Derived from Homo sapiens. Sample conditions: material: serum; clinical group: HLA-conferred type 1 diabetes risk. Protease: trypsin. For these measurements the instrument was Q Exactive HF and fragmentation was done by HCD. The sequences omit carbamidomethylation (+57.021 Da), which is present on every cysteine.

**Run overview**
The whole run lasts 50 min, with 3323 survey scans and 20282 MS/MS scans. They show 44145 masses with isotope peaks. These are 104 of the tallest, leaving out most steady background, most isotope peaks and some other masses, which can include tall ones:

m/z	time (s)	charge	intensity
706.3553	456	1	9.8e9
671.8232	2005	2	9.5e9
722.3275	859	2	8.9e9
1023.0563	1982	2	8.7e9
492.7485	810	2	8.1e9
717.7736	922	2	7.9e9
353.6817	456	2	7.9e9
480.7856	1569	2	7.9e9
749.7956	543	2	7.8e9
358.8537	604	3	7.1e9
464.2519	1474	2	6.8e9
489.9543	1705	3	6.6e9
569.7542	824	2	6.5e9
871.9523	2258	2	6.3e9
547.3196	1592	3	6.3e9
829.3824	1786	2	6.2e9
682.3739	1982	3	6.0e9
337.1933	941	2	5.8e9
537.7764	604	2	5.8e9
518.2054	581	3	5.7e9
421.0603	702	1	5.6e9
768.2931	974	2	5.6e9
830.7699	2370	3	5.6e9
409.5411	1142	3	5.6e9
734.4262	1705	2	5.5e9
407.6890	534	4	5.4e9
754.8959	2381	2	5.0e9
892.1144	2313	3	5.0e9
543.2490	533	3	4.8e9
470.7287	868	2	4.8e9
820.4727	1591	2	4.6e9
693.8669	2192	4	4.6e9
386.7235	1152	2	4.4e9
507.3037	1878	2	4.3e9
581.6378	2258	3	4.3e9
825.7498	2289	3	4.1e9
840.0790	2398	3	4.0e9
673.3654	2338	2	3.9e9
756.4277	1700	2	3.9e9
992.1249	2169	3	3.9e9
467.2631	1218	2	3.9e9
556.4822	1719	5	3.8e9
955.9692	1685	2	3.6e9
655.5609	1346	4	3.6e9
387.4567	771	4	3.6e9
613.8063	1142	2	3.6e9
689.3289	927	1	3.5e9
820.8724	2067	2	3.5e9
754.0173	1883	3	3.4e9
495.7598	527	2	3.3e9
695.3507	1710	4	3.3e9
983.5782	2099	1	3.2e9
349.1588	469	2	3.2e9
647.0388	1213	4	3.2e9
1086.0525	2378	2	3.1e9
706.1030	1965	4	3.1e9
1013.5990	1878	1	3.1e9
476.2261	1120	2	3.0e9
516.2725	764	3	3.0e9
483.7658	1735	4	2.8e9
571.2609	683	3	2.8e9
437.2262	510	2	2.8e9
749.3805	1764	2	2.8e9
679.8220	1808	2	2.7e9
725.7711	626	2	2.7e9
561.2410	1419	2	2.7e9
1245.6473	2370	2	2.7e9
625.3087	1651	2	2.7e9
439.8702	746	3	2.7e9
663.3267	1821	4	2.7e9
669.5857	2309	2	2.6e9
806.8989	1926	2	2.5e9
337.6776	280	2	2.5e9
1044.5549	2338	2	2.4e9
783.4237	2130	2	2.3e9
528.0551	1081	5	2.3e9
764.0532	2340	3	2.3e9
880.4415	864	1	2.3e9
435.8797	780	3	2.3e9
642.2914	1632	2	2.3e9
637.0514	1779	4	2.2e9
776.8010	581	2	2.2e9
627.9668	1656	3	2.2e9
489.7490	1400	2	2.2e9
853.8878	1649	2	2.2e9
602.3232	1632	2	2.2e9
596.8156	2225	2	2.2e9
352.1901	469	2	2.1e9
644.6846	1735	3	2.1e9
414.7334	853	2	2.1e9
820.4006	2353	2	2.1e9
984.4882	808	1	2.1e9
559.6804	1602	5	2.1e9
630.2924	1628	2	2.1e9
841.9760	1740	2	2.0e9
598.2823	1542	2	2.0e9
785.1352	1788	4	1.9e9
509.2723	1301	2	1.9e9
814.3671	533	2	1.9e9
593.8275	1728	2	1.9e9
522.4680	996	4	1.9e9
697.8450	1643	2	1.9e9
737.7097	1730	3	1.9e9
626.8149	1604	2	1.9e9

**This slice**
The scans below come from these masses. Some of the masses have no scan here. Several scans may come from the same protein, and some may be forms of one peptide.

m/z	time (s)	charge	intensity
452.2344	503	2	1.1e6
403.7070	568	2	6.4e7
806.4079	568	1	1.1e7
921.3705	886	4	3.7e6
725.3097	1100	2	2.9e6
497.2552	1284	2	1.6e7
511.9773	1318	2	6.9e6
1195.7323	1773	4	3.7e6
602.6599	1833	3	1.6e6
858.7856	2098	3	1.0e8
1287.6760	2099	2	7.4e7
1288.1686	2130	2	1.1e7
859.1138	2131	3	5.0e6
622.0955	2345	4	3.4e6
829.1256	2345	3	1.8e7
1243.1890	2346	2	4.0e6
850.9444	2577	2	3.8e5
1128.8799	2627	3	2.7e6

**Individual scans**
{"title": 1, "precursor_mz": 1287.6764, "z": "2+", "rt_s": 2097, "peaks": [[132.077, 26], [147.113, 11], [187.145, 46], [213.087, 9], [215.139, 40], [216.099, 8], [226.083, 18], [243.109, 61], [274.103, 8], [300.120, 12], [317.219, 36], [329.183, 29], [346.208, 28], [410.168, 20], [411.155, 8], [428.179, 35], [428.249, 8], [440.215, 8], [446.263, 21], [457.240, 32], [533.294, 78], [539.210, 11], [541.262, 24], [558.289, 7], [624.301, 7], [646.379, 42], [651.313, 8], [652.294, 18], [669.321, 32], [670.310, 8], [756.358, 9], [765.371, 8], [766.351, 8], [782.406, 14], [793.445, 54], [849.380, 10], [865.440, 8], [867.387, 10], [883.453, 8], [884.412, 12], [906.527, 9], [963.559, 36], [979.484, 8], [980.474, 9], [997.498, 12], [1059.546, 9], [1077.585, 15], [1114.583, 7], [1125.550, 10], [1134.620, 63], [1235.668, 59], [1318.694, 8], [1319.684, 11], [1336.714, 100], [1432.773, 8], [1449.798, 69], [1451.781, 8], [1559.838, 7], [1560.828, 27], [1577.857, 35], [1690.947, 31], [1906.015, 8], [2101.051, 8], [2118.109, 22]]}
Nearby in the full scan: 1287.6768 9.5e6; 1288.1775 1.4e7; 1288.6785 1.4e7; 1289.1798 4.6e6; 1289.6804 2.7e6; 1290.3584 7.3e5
Marked peaks: y1 = 147.11 | a2 = 187.15 | internal-PD = 213.09 | b2 = 215.14 | internal-SQ = 216.10 | internal-NQ = 243.11 | internal-SEG = 274.10 | internal-PDS = 300.12 | y3 = 317.22 | b3 = 329.18 | internal-QPDS = 428.18 | y4-H2O = 428.25 | b4-NH3 = 440.22 | y4 = 446.26 | b4 = 457.24 | y5 = 533.29 | internal-PDSQL = 541.26 | y6 = 646.38 | b6-H2O = 651.31 | b6-NH3 = 652.29 | b6 = 669.32 | b7 = 756.36 | y7 = 793.45 | b8-NH3 = 867.39 | b8 = 884.41 | y8 = 906.53 | y9 = 963.56 | b9-H2O = 979.48 | b9-NH3 = 980.47 | b9 = 997.50 | y20++ = 1059.55 | y10 = 1077.59 | y21-H2O++ = 1114.58 | b10 = 1125.55 | y11 = 1134.62 | y12 = 1235.67 | y13-H2O = 1318.69 | y13-NH3 = 1319.68 | y13 = 1336.71 | y14-NH3 = 1432.77 | y14 = 1449.80 | y15-H2O = 1559.84 | y15-NH3 = 1560.83 | y15 = 1577.86 | y16 = 1690.95 | y18 = 1906.02 | y20 = 2118.11
Match: TLNQPDSQLQLTTGNGLFLSEGLK
Probability: 0.99

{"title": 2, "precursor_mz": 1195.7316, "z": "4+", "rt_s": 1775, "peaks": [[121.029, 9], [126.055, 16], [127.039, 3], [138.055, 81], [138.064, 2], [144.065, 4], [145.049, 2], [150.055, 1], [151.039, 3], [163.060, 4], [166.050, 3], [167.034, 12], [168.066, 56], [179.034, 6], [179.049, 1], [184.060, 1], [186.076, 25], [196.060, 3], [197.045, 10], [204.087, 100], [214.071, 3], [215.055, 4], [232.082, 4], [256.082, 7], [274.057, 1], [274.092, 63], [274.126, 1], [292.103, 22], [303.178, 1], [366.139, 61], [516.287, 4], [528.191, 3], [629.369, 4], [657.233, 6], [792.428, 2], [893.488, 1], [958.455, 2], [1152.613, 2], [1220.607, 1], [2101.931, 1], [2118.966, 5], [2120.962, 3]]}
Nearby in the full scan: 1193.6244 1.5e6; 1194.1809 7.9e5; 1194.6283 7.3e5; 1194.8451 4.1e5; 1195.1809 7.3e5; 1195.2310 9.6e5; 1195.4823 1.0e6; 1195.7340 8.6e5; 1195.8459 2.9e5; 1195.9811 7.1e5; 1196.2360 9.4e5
Marked peaks: HexNAc fragment oxonium = 138.06 | HexNAc fragment oxonium = 144.07 | HexNAc-2H2O oxonium = 168.07 | HexNAc-H2O oxonium = 186.08 | HexNAc oxonium = 204.09 | y2 = 303.18 | HexHexNAc oxonium = 366.14 | y4 = 516.29 | Hex2HexNAc oxonium = 528.19 | y5 = 629.37 | y6 = 792.43 | y7 = 893.49 | Y0++ = 958.46 | Y1 = 2118.97
Match: QDQCIYNTTYLNVQR plus an N-glycan near 2864 Da; its composition is open
Probability: 0.90

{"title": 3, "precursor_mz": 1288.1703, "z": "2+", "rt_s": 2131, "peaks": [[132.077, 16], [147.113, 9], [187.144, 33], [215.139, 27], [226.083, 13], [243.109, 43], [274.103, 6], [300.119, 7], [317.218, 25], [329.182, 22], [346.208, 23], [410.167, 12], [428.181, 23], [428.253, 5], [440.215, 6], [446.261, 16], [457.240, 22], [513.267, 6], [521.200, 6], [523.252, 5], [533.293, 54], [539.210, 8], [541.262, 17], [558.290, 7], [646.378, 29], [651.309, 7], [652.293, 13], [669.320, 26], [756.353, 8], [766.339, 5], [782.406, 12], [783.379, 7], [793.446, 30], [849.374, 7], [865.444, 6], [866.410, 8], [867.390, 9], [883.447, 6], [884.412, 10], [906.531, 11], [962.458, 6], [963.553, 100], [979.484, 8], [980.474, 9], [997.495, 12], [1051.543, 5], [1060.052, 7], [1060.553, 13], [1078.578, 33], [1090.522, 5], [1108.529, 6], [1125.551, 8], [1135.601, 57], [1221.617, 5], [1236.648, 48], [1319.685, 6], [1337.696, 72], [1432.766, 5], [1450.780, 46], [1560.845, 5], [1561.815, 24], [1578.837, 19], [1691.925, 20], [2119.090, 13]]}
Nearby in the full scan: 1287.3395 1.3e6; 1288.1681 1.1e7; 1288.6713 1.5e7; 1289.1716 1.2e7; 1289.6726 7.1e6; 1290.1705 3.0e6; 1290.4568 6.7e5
Against scan 1, this peptide measures about 0.99 Da heavier. Shared peaks include scan 1's y1, y3, y4, y5, y6, y7, y8 and y9. Shifted by that mass: that scan's y10 to 1078.58, y11 to 1135.60, y12 to 1236.65, y13 to 1337.70, y14 to 1450.78.
Marked peaks: y1 = 147.11 | a2 = 187.14 | b2 = 215.14 | internal-NQ = 243.11 | internal-TGN(deam) = 274.10 | internal-PDS = 300.12 | y3 = 317.22 | b3 = 329.18 | internal-QPDS = 428.18 | y4-H2O = 428.25 | b4-NH3 = 440.22 | y4 = 446.26 | b4 = 457.24 | y5 = 533.29 | internal-PDSQL = 541.26 | y6 = 646.38 | b6-H2O = 651.31 | b6-NH3 = 652.29 | b6 = 669.32 | b7 = 756.35 | y7 = 793.45 | b8-NH3 = 867.39 | b8 = 884.41 | y8 = 906.53 | y9 = 963.55 | b9-H2O = 979.48 | b9-NH3 = 980.47 | b9 = 997.50 | y20-NH3++ = 1051.54 | y20++ = 1060.05 | y20++ M+1 = 1060.55 | y10 = 1078.58 | b10-NH3 = 1108.53 | b10 = 1125.55 | y11 = 1135.60 | b11-NH3 = 1221.62 | y12 = 1236.65 | y13-H2O = 1319.69 | y13 = 1337.70 | y14-H2O = 1432.77 | y14 = 1450.78 | y15-NH3 = 1561.82 | y15 = 1578.84 | y16 = 1691.93 | y20 = 2119.09
Match: TLNQPDSQLQLTTGN(deam)GLFLSEGLK
Probability: 0.99

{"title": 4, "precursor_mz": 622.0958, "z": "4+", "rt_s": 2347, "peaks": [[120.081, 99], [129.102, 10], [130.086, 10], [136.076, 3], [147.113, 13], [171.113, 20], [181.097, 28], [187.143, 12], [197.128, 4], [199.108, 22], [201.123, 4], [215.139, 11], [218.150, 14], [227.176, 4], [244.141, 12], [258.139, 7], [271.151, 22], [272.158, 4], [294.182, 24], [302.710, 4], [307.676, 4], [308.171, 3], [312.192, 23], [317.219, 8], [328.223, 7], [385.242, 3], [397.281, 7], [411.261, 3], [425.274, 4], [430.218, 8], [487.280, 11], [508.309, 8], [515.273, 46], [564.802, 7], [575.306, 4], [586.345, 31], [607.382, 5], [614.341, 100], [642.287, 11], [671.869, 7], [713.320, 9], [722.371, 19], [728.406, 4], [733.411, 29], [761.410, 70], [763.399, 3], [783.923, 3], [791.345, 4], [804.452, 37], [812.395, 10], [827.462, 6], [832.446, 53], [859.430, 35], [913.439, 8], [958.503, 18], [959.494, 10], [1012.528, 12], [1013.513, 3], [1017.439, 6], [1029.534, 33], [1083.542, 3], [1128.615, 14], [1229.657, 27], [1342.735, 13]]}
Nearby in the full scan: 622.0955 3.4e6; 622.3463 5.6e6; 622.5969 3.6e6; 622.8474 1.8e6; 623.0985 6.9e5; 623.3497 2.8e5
Marked peaks: imm(F) = 120.08 | y1-H2O = 129.10 | y1-NH3 = 130.09 | y1 = 147.11 | internal-VA = 171.11 | internal-PT-H2O = 181.10 | internal-TL-CO = 187.14 | internal-TL-H2O = 197.13 | internal-PT = 199.11 | y2-NH3 = 201.12 | internal-TL = 215.14 | y2 = 218.15 | internal-LL = 227.18 | b4++ = 258.14 | b2 = 271.15 | internal-TVA = 272.16 | internal-PTL-H2O = 294.18 | b5++ = 307.68 | internal-AVH = 308.17 | internal-PTL = 312.19 | y3 = 317.22 | internal-TLL = 328.22 | internal-LTVA = 385.24 | internal-PTLL = 425.27 | y7++ = 430.22 | a4 = 487.28 | b4 = 515.27 | y10++ = 564.80 | y5 = 575.31 | a5 = 586.35 | b5 = 614.34 | y12++ = 671.87 | y6 = 722.37 | y13++ = 728.41 | a6 = 733.41 | b6 = 761.41 | a7 = 804.45 | y15++ = 827.46 | b7 = 832.45 | y7 = 859.43 | y8 = 958.50 | b9-H2O = 1012.53 | b9-NH3 = 1013.51 | y9 = 1029.53 | y10 = 1128.62 | y11 = 1229.66 | y12 = 1342.74
Match: RNPFVFAPTLLTVAVHFEEVAK
Probability: 0.99

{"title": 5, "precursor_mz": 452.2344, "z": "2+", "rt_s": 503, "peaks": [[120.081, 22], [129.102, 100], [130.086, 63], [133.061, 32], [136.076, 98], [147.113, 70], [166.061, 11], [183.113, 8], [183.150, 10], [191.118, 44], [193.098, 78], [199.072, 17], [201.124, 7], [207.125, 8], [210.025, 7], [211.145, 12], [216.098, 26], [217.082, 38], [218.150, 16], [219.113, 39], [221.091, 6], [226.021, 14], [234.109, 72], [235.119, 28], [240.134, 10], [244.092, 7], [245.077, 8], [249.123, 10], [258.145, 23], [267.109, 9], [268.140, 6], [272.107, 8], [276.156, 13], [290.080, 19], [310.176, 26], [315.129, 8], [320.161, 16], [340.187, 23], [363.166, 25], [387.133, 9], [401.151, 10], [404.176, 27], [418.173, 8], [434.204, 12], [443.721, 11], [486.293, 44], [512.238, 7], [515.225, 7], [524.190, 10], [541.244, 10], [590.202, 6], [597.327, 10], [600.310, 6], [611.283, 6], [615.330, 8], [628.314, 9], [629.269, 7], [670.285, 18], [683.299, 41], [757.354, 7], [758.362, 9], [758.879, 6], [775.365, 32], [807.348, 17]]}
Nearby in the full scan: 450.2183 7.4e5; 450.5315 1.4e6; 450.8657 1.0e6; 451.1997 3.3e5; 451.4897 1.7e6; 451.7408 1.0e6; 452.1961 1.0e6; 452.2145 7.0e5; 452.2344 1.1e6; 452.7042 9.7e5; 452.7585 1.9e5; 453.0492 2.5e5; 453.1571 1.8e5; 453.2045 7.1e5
Marked peaks: y1-H2O = 129.10 | y1-NH3 = 130.09 | y1 = 147.11 | y2-H2O = 258.15 | b2-NH3 = 272.11 | y2 = 276.16 | internal-EPL = 340.19 | internal-CEP = 387.13 | b3-NH3 = 401.15 | b3 = 418.17 | parent-NH3++ = 443.72 | y4 = 486.29 | b4 = 515.23 | y5-H2O = 597.33 | b5-NH3 = 611.28 | y5 = 615.33 | b5 = 628.31 | b6 = 757.35 | y6 = 775.37
Match: KCEPLEK
Probability: 0.99

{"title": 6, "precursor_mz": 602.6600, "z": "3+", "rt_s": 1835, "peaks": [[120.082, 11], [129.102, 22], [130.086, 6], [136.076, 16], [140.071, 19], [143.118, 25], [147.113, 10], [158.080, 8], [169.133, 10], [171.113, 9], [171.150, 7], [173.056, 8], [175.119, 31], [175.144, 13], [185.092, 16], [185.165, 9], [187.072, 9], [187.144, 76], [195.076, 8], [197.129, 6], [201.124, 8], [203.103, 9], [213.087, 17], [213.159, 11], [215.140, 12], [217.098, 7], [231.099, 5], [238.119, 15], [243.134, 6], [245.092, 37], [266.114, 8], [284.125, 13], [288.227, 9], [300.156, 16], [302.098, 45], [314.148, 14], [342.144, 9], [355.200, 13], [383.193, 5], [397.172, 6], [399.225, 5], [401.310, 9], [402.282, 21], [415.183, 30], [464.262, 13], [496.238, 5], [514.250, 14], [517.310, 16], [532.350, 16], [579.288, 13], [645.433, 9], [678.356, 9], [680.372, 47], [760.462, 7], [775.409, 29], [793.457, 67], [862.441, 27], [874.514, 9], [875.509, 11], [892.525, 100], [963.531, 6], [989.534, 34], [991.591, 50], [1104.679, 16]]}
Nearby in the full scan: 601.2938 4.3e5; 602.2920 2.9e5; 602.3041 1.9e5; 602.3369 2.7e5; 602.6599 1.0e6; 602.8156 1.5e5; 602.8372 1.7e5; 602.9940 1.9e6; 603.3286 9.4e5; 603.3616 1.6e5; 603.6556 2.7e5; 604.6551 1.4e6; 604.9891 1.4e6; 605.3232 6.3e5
Marked peaks: imm(Y) = 136.08 | y1 = 175.12 | a2 = 203.10 | b2-H2O = 213.09 | b2 = 231.10 | b3-H2O = 284.13 | internal-GEL = 300.16 | internal-DGE = 302.10 | b4-H2O = 383.19 | internal-GELV = 399.23 | y3 = 402.28 | internal-DGEL = 415.18 | y4 = 517.31 | y5 = 680.37 | y6 = 793.46 | y7-H2O = 874.51 | y7 = 892.53 | y8 = 991.59 | y9 = 1104.68
Match: ETAVDGELVVLYDVKR
Probability: 0.99

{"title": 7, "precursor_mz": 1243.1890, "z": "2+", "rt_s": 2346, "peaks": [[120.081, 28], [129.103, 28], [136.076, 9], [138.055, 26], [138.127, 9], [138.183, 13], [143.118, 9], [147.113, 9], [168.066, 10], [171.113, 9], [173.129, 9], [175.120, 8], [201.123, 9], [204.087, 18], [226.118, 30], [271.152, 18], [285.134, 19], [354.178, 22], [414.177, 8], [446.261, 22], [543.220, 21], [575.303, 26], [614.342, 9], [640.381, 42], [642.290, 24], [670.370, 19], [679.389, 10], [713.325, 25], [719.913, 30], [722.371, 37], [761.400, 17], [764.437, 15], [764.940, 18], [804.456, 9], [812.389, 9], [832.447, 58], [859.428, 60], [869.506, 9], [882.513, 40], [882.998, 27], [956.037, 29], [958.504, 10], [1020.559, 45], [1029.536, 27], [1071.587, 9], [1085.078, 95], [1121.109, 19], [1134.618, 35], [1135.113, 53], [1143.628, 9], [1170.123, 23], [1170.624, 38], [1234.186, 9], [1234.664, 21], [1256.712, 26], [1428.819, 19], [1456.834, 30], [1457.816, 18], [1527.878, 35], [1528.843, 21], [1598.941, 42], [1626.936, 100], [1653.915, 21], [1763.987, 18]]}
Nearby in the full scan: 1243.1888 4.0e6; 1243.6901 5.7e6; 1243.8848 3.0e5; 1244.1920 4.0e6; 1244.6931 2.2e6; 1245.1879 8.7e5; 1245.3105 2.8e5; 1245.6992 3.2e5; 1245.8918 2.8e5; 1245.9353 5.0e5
The same neutral mass as scan 4, in a different charge state and at about the same time. The peaks in common include scan 4's b6, b7, y1, y5, y6, y7, y8 and y9.
Marked peaks: imm(F) = 120.08 | y1-H2O = 129.10 | internal-VA-CO = 143.12 | y1 = 147.11 | internal-VA = 171.11 | y2-NH3 = 201.12 | b2 = 271.15 | internal-HF = 285.13 | internal-HFE = 414.18 | y4 = 446.26 | internal-HFEE = 543.22 | y5 = 575.30 | b5 = 614.34 | b12-H2O++ = 670.37 | b12++ = 679.39 | b13-H2O++ = 719.91 | y6 = 722.37 | b6 = 761.40 | b14++ = 764.44 | b14++ M+1 = 764.94 | a7 = 804.46 | b7 = 832.45 | y7 = 859.43 | b16++ = 882.51 | b17++ = 956.04 | y8 = 958.50 | b18++ = 1020.56 | y9 = 1029.54 | b19++ = 1085.08 | b20++ = 1134.62 | b20++ M+1 = 1135.11 | b10 = 1143.63 | b21++ = 1170.12 | b21++ M+1 = 1170.62 | parent-H2O++ = 1234.19 | parent-NH3++ = 1234.66 | b11 = 1256.71 | b13 = 1456.83 | b14 = 1527.88 | a15 = 1598.94 | b15 = 1626.94 | y15 = 1653.92 | b16 = 1763.99
Match: RNPFVFAPTLLTVAVHFEEVAK
Probability: 0.99

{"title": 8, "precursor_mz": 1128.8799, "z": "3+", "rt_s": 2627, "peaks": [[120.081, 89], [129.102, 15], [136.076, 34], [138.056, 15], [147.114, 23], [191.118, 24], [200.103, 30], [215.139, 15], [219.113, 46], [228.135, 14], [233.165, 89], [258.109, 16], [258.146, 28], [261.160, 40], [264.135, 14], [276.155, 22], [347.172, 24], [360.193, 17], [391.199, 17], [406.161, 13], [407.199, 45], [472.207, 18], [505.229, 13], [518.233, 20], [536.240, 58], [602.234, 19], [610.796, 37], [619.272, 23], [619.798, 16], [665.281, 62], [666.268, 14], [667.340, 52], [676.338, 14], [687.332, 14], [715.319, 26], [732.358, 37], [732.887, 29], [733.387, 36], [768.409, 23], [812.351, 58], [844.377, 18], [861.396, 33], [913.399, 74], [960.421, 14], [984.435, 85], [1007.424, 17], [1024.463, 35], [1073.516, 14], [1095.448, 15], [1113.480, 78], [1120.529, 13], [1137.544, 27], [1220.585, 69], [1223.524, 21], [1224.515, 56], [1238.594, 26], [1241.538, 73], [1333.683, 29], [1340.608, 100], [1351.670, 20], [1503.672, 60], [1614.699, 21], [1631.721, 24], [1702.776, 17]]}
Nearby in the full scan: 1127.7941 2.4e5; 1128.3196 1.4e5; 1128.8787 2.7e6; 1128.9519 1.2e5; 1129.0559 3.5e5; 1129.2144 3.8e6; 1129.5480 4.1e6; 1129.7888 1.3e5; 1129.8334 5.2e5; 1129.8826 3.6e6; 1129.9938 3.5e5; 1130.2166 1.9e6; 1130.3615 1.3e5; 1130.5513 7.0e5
Marked peaks: imm(F) = 120.08 | y1-H2O = 129.10 | imm(Y) = 136.08 | y1 = 147.11 | internal-AF-CO = 191.12 | internal-AQ = 200.10 | internal-IT = 215.14 | internal-AF = 219.11 | internal-NI = 228.14 | a2 = 233.17 | internal-QE = 258.11 | y2-H2O = 258.15 | b2 = 261.16 | y2 = 276.16 | internal-FAQ = 347.17 | internal-QYV = 391.20 | internal-FEE = 406.16 | y3 = 407.20 | internal-IEDN = 472.21 | b4 = 505.23 | y4-H2O = 518.23 | y4 = 536.24 | b5 = 619.27 | y5 = 665.28 | b6 = 732.36 | y6 = 812.35 | b7-NH3 = 844.38 | b7 = 861.40 | y7 = 913.40 | y8 = 984.44 | b8 = 1024.46 | y9 = 1113.48 | b9-NH3 = 1120.53 | b9 = 1137.54 | b10-H2O = 1220.59 | y10-H2O = 1223.52 | y10-NH3 = 1224.52 | b10 = 1238.59 | y10 = 1241.54 | b11-H2O = 1333.68 | y11 = 1340.61 | b11 = 1351.67 | y12 = 1503.67 | y13-NH3 = 1614.70 | y13 = 1631.72 | y14 = 1702.78
Match: FIEDNIEYITIIAFAQYVQEATFEEMEK
Probability: 0.99

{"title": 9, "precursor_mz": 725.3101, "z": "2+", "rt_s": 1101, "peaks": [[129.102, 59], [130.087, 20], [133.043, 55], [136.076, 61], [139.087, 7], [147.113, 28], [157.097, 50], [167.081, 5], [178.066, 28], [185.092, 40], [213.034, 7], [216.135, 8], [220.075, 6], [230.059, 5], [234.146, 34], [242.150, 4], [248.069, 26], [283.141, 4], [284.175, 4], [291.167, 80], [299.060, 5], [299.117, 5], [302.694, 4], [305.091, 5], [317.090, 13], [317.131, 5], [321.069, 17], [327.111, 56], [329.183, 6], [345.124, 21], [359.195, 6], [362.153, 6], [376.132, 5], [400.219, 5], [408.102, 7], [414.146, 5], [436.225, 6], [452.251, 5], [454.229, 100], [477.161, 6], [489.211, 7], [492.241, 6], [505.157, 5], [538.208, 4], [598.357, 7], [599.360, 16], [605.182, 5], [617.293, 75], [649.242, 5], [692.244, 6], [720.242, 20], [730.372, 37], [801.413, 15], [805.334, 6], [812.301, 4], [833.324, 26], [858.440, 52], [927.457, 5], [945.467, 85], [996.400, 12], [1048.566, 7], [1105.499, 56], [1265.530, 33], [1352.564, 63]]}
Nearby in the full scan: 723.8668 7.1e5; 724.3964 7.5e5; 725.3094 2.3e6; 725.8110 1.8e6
Marked peaks: y1-H2O = 129.10 | y1-NH3 = 130.09 | imm(C(cam)) = 133.04 | imm(Y) = 136.08 | y1 = 147.11 | a2 = 157.10 | b2-H2O = 167.08 | b2 = 185.09 | y2-H2O = 216.14 | internal-SC-CO = 220.08 | internal-SC-H2O = 230.06 | y2 = 234.15 | internal-GAL = 242.15 | internal-SC = 248.07 | y3 = 291.17 | internal-CSG = 305.09 | a3 = 317.13 | internal-CC = 321.07 | b3-H2O = 327.11 | internal-SGAL = 329.18 | b3 = 345.12 | internal-CSGA = 376.13 | internal-SCC = 408.10 | y4-H2O = 436.23 | y4 = 454.23 | a4 = 477.16 | b4 = 505.16 | y5 = 617.29 | b7 = 720.24 | y6 = 730.37 | y7 = 801.41 | a8 = 805.33 | b8 = 833.32 | y8 = 858.44 | y9-H2O = 927.46 | y9 = 945.47 | b9 = 996.40 | y10 = 1105.50 | y11 = 1265.53 | y12 = 1352.56
Match: PSCCSGALYYGSK
Probability: 0.99

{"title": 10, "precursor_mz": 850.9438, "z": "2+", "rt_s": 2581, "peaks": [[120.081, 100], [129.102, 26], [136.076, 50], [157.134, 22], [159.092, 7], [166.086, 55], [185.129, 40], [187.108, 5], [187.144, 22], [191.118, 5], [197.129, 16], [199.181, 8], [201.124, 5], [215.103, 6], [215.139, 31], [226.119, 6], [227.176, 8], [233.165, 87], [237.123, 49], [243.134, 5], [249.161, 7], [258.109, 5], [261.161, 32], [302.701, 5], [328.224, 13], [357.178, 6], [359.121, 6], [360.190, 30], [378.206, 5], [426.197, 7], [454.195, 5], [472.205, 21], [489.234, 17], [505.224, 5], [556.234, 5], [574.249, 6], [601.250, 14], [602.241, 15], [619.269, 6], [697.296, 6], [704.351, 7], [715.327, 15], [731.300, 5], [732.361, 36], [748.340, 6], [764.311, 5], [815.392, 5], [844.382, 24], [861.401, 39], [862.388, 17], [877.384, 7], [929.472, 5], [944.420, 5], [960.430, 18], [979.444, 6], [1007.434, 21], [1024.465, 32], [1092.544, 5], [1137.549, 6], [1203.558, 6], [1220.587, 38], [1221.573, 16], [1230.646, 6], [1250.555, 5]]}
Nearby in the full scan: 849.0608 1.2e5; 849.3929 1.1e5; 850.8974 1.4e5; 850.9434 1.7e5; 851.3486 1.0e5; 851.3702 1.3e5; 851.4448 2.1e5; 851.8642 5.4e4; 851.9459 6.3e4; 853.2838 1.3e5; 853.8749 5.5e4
Against scan 8, the neutral mass is about 1683.74 Da lighter. Recurring here: scan 8's b2, b4, b5, b6, b7, b8 and b9.
Marked peaks: imm(F) = 120.08 | imm(Y) = 136.08 | internal-IA-CO = 157.13 | y1 = 166.09 | internal-IA = 185.13 | internal-IT-CO = 187.14 | internal-IT-H2O = 197.13 | internal-II-CO = 199.18 | internal-IT = 215.14 | internal-II = 227.18 | a2 = 233.17 | y2 = 237.12 | internal-IE = 243.13 | b2 = 261.16 | internal-ITI = 328.22 | internal-NIE = 357.18 | internal-EDN = 359.12 | internal-YIT-H2O = 360.19 | internal-YIT = 378.21 | internal-IEDN = 472.21 | b4 = 505.22 | b5-NH3 = 602.24 | b5 = 619.27 | b6-NH3 = 715.33 | b6 = 732.36 | b7-NH3 = 844.38 | b7 = 861.40 | b8-NH3 = 1007.43 | b8 = 1024.47 | b9 = 1137.55 | b10-H2O = 1220.59 | b10-NH3 = 1221.57
Match: FIEDNIEYITIIAF
Probability: 0.99

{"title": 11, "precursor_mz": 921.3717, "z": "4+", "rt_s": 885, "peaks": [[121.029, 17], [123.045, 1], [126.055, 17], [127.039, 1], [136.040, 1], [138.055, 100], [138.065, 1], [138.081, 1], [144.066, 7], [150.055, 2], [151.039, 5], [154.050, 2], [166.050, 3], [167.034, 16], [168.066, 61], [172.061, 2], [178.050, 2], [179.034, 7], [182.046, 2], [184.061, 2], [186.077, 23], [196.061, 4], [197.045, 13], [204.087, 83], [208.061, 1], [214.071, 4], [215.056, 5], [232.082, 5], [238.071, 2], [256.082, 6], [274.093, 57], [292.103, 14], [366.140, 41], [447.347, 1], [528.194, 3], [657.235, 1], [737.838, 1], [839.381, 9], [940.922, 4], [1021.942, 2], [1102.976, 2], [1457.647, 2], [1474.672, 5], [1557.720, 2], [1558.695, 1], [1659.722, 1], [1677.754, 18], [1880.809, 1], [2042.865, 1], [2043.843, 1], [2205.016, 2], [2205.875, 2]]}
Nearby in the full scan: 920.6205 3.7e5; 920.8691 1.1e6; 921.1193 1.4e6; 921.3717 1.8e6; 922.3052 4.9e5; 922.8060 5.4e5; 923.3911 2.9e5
Marked peaks: no ion series assigned
Match: not identified

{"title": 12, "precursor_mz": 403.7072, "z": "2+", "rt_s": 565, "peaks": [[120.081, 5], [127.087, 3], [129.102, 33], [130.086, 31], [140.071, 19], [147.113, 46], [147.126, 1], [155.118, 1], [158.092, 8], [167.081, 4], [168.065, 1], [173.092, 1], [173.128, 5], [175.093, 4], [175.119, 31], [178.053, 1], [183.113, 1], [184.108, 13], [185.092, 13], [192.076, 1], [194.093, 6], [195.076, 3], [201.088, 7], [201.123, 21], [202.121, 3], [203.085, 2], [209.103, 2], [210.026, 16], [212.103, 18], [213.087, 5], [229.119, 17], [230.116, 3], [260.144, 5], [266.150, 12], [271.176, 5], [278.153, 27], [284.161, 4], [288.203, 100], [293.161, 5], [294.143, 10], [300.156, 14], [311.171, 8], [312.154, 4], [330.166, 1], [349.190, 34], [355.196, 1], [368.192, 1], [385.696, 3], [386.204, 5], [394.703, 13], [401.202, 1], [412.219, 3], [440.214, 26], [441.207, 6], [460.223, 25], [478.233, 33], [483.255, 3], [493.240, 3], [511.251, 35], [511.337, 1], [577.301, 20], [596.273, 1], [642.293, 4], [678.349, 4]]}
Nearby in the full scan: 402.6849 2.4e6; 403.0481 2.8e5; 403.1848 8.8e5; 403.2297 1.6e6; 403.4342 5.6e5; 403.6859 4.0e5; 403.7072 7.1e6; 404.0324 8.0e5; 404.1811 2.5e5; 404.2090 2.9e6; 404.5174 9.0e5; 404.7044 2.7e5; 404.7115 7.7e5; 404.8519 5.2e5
Marked peaks: y1-H2O = 129.10 | y1-NH3 = 130.09 | y1 = 147.11 | internal-EA-CO = 173.09 | internal-TV-CO = 173.13 | internal-TV-H2O = 183.11 | internal-EA = 201.09 | internal-TV = 201.12 | a2 = 202.12 | internal-AM = 203.09 | b2-H2O = 212.10 | b2-NH3 = 213.09 | internal-VE = 229.12 | b2 = 230.12 | y2-H2O = 260.14 | y2 = 278.15 | internal-VEA = 300.16 | b3-H2O = 311.17 | b3-NH3 = 312.15 | internal-TVE = 330.17 | y3 = 349.19 | parent-H2O++ = 394.70 | internal-TVEA = 401.20 | b4-H2O = 440.21 | y4-H2O = 460.22 | y4 = 478.23 | b5-H2O = 511.25 | y5 = 577.30 | b6-H2O = 642.29 | y6 = 678.35
Match: QTVEAMK
Probability: 0.99

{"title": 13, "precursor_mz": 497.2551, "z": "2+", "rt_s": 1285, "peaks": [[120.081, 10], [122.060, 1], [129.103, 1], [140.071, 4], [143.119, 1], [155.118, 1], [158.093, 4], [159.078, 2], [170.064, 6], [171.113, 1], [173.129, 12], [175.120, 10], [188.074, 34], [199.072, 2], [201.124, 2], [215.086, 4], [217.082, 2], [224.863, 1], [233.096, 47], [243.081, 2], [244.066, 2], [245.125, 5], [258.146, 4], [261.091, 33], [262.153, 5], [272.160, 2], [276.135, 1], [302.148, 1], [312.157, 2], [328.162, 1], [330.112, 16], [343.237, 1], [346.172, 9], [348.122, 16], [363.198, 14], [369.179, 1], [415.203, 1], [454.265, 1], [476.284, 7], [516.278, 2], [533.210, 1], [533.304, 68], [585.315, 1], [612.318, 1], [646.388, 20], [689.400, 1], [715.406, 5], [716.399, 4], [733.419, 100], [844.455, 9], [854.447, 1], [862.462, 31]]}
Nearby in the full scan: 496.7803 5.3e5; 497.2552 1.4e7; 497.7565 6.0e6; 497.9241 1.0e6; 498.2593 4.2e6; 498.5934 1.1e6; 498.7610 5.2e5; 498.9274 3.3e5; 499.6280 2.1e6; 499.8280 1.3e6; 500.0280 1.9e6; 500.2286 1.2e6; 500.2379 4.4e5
Marked peaks: internal-LG-CO = 143.12 | y1-NH3 = 158.09 | internal-LG = 171.11 | internal-SL-CO = 173.13 | y1 = 175.12 | internal-ES-H2O = 199.07 | internal-SL = 201.12 | internal-ES = 217.08 | a2 = 233.10 | b2-H2O = 243.08 | y2-NH3 = 245.13 | internal-SLG = 258.15 | b2 = 261.09 | y2 = 262.15 | internal-GIT = 272.16 | b3-H2O = 330.11 | y3-NH3 = 346.17 | b3 = 348.12 | y3 = 363.20 | y4 = 476.28 | y5-NH3 = 516.28 | y5 = 533.30 | y6 = 646.39 | y7-H2O = 715.41 | y7-NH3 = 716.40 | y7 = 733.42 | y8-H2O = 844.46 | y8 = 862.46
Match: MESLGITSR
Probability: 0.99

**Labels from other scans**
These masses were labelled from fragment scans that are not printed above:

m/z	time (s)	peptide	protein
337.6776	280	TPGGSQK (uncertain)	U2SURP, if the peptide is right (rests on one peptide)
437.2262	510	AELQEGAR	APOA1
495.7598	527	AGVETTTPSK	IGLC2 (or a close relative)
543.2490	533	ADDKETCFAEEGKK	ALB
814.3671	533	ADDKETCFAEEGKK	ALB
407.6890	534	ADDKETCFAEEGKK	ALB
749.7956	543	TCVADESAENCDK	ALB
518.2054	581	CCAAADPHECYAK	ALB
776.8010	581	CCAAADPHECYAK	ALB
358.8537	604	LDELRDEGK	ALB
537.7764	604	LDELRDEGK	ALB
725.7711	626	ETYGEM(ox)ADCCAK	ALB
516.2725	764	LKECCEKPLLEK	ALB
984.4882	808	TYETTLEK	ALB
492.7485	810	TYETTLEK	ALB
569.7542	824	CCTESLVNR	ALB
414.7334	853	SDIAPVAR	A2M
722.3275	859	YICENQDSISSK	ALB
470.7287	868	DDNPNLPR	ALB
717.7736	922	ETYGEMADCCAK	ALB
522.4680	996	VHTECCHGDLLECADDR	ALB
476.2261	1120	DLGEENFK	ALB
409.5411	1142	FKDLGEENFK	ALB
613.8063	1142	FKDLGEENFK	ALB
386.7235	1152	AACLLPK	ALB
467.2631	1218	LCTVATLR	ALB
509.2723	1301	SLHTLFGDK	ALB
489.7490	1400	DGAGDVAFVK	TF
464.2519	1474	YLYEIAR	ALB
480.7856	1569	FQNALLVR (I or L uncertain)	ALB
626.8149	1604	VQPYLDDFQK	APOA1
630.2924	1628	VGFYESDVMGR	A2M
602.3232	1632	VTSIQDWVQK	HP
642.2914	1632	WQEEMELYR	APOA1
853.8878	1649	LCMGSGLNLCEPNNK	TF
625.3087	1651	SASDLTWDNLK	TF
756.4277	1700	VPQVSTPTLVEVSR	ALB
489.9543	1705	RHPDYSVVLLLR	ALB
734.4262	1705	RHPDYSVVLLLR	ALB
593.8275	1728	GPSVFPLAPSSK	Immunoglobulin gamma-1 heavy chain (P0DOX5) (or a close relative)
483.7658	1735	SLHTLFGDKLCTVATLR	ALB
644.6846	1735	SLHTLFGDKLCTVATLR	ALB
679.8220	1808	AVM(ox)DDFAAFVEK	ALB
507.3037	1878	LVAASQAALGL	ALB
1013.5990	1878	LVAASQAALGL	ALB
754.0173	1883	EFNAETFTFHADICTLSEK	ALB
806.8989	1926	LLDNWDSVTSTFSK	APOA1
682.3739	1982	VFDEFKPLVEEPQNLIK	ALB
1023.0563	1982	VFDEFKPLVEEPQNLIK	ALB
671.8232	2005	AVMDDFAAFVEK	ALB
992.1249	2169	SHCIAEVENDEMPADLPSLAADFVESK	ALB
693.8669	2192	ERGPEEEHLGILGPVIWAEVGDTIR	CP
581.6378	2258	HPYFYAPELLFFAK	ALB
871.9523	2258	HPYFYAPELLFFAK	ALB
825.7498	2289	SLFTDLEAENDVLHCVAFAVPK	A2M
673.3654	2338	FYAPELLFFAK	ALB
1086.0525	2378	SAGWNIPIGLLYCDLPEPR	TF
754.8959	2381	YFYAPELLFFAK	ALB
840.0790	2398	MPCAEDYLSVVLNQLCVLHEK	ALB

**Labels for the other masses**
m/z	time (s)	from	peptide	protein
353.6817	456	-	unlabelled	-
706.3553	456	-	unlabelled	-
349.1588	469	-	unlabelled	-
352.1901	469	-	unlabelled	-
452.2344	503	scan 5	KCEPLEK	ORM1 (or a close relative)
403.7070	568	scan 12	QTVEAMK	ITIH2
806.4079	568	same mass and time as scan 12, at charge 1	QTVEAMK	ITIH2
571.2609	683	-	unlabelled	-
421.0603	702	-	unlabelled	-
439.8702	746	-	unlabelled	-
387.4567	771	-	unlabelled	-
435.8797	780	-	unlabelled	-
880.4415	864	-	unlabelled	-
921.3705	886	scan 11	unlabelled	-
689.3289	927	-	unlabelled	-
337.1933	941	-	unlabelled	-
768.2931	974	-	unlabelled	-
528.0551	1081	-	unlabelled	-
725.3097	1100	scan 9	PSCCSGALYYGSK	ITIH2
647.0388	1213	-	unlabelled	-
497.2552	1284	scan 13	MESLGITSR	C8A
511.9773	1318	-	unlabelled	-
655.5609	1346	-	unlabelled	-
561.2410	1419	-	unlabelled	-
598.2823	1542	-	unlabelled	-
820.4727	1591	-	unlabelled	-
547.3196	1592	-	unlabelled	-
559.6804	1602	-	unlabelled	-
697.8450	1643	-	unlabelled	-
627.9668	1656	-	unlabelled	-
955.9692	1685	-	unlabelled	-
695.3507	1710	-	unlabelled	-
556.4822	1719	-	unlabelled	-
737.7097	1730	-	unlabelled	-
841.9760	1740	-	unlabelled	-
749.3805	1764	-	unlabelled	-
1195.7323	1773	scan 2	QDQCIYNTTYLNVQR, glycosylated (about 2864 Da of glycan, composition uncertain)	ORM1
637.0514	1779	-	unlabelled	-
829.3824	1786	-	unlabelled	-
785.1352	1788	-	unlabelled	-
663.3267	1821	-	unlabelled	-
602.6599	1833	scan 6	ETAVDGELVVLYDVKR	ITIH2
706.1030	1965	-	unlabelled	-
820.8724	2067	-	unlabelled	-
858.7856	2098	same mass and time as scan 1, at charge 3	TLNQPDSQLQLTTGNGLFLSEGLK	SERPINA1
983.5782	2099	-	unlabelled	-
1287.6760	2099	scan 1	TLNQPDSQLQLTTGNGLFLSEGLK	SERPINA1
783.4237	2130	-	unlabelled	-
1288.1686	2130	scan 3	TLNQPDSQLQLTTGN(deam)GLFLSEGLK	SERPINA1
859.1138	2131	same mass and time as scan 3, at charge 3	TLNQPDSQLQLTTGN(deam)GLFLSEGLK	SERPINA1
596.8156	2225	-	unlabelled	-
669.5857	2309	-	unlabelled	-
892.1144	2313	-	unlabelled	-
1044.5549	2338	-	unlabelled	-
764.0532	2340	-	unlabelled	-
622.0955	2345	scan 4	RNPFVFAPTLLTVAVHFEEVAK	AFM
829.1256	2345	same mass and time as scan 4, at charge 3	RNPFVFAPTLLTVAVHFEEVAK	AFM
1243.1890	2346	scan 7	RNPFVFAPTLLTVAVHFEEVAK	AFM
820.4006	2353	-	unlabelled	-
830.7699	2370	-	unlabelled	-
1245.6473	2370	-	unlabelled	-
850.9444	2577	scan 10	FIEDNIEYITIIAF	AFM
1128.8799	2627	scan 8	FIEDNIEYITIIAFAQYVQEATFEEMEK	AFM

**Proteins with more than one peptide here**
- Scans 2 and 5: 2 peptides of Alpha-1-acid glycoprotein 1 (ORM1, P02763). These scans cover residues 87-101 and 182-188 of its 201 residues. 1 of the peptides could also come from a close relative.
- Scans 4, 7, 8 and 10: 3 peptides of Afamin (AFM, P43652). These scans cover residues 38-65 and 169-190 of its 599 residues.
- Scans 6, 9 and 12: 3 peptides of Inter-alpha-trypsin inhibitor heavy chain H2 (ITIH2, P19823). These scans cover residues 266-281, 328-334 and 648-660 of its 946 residues.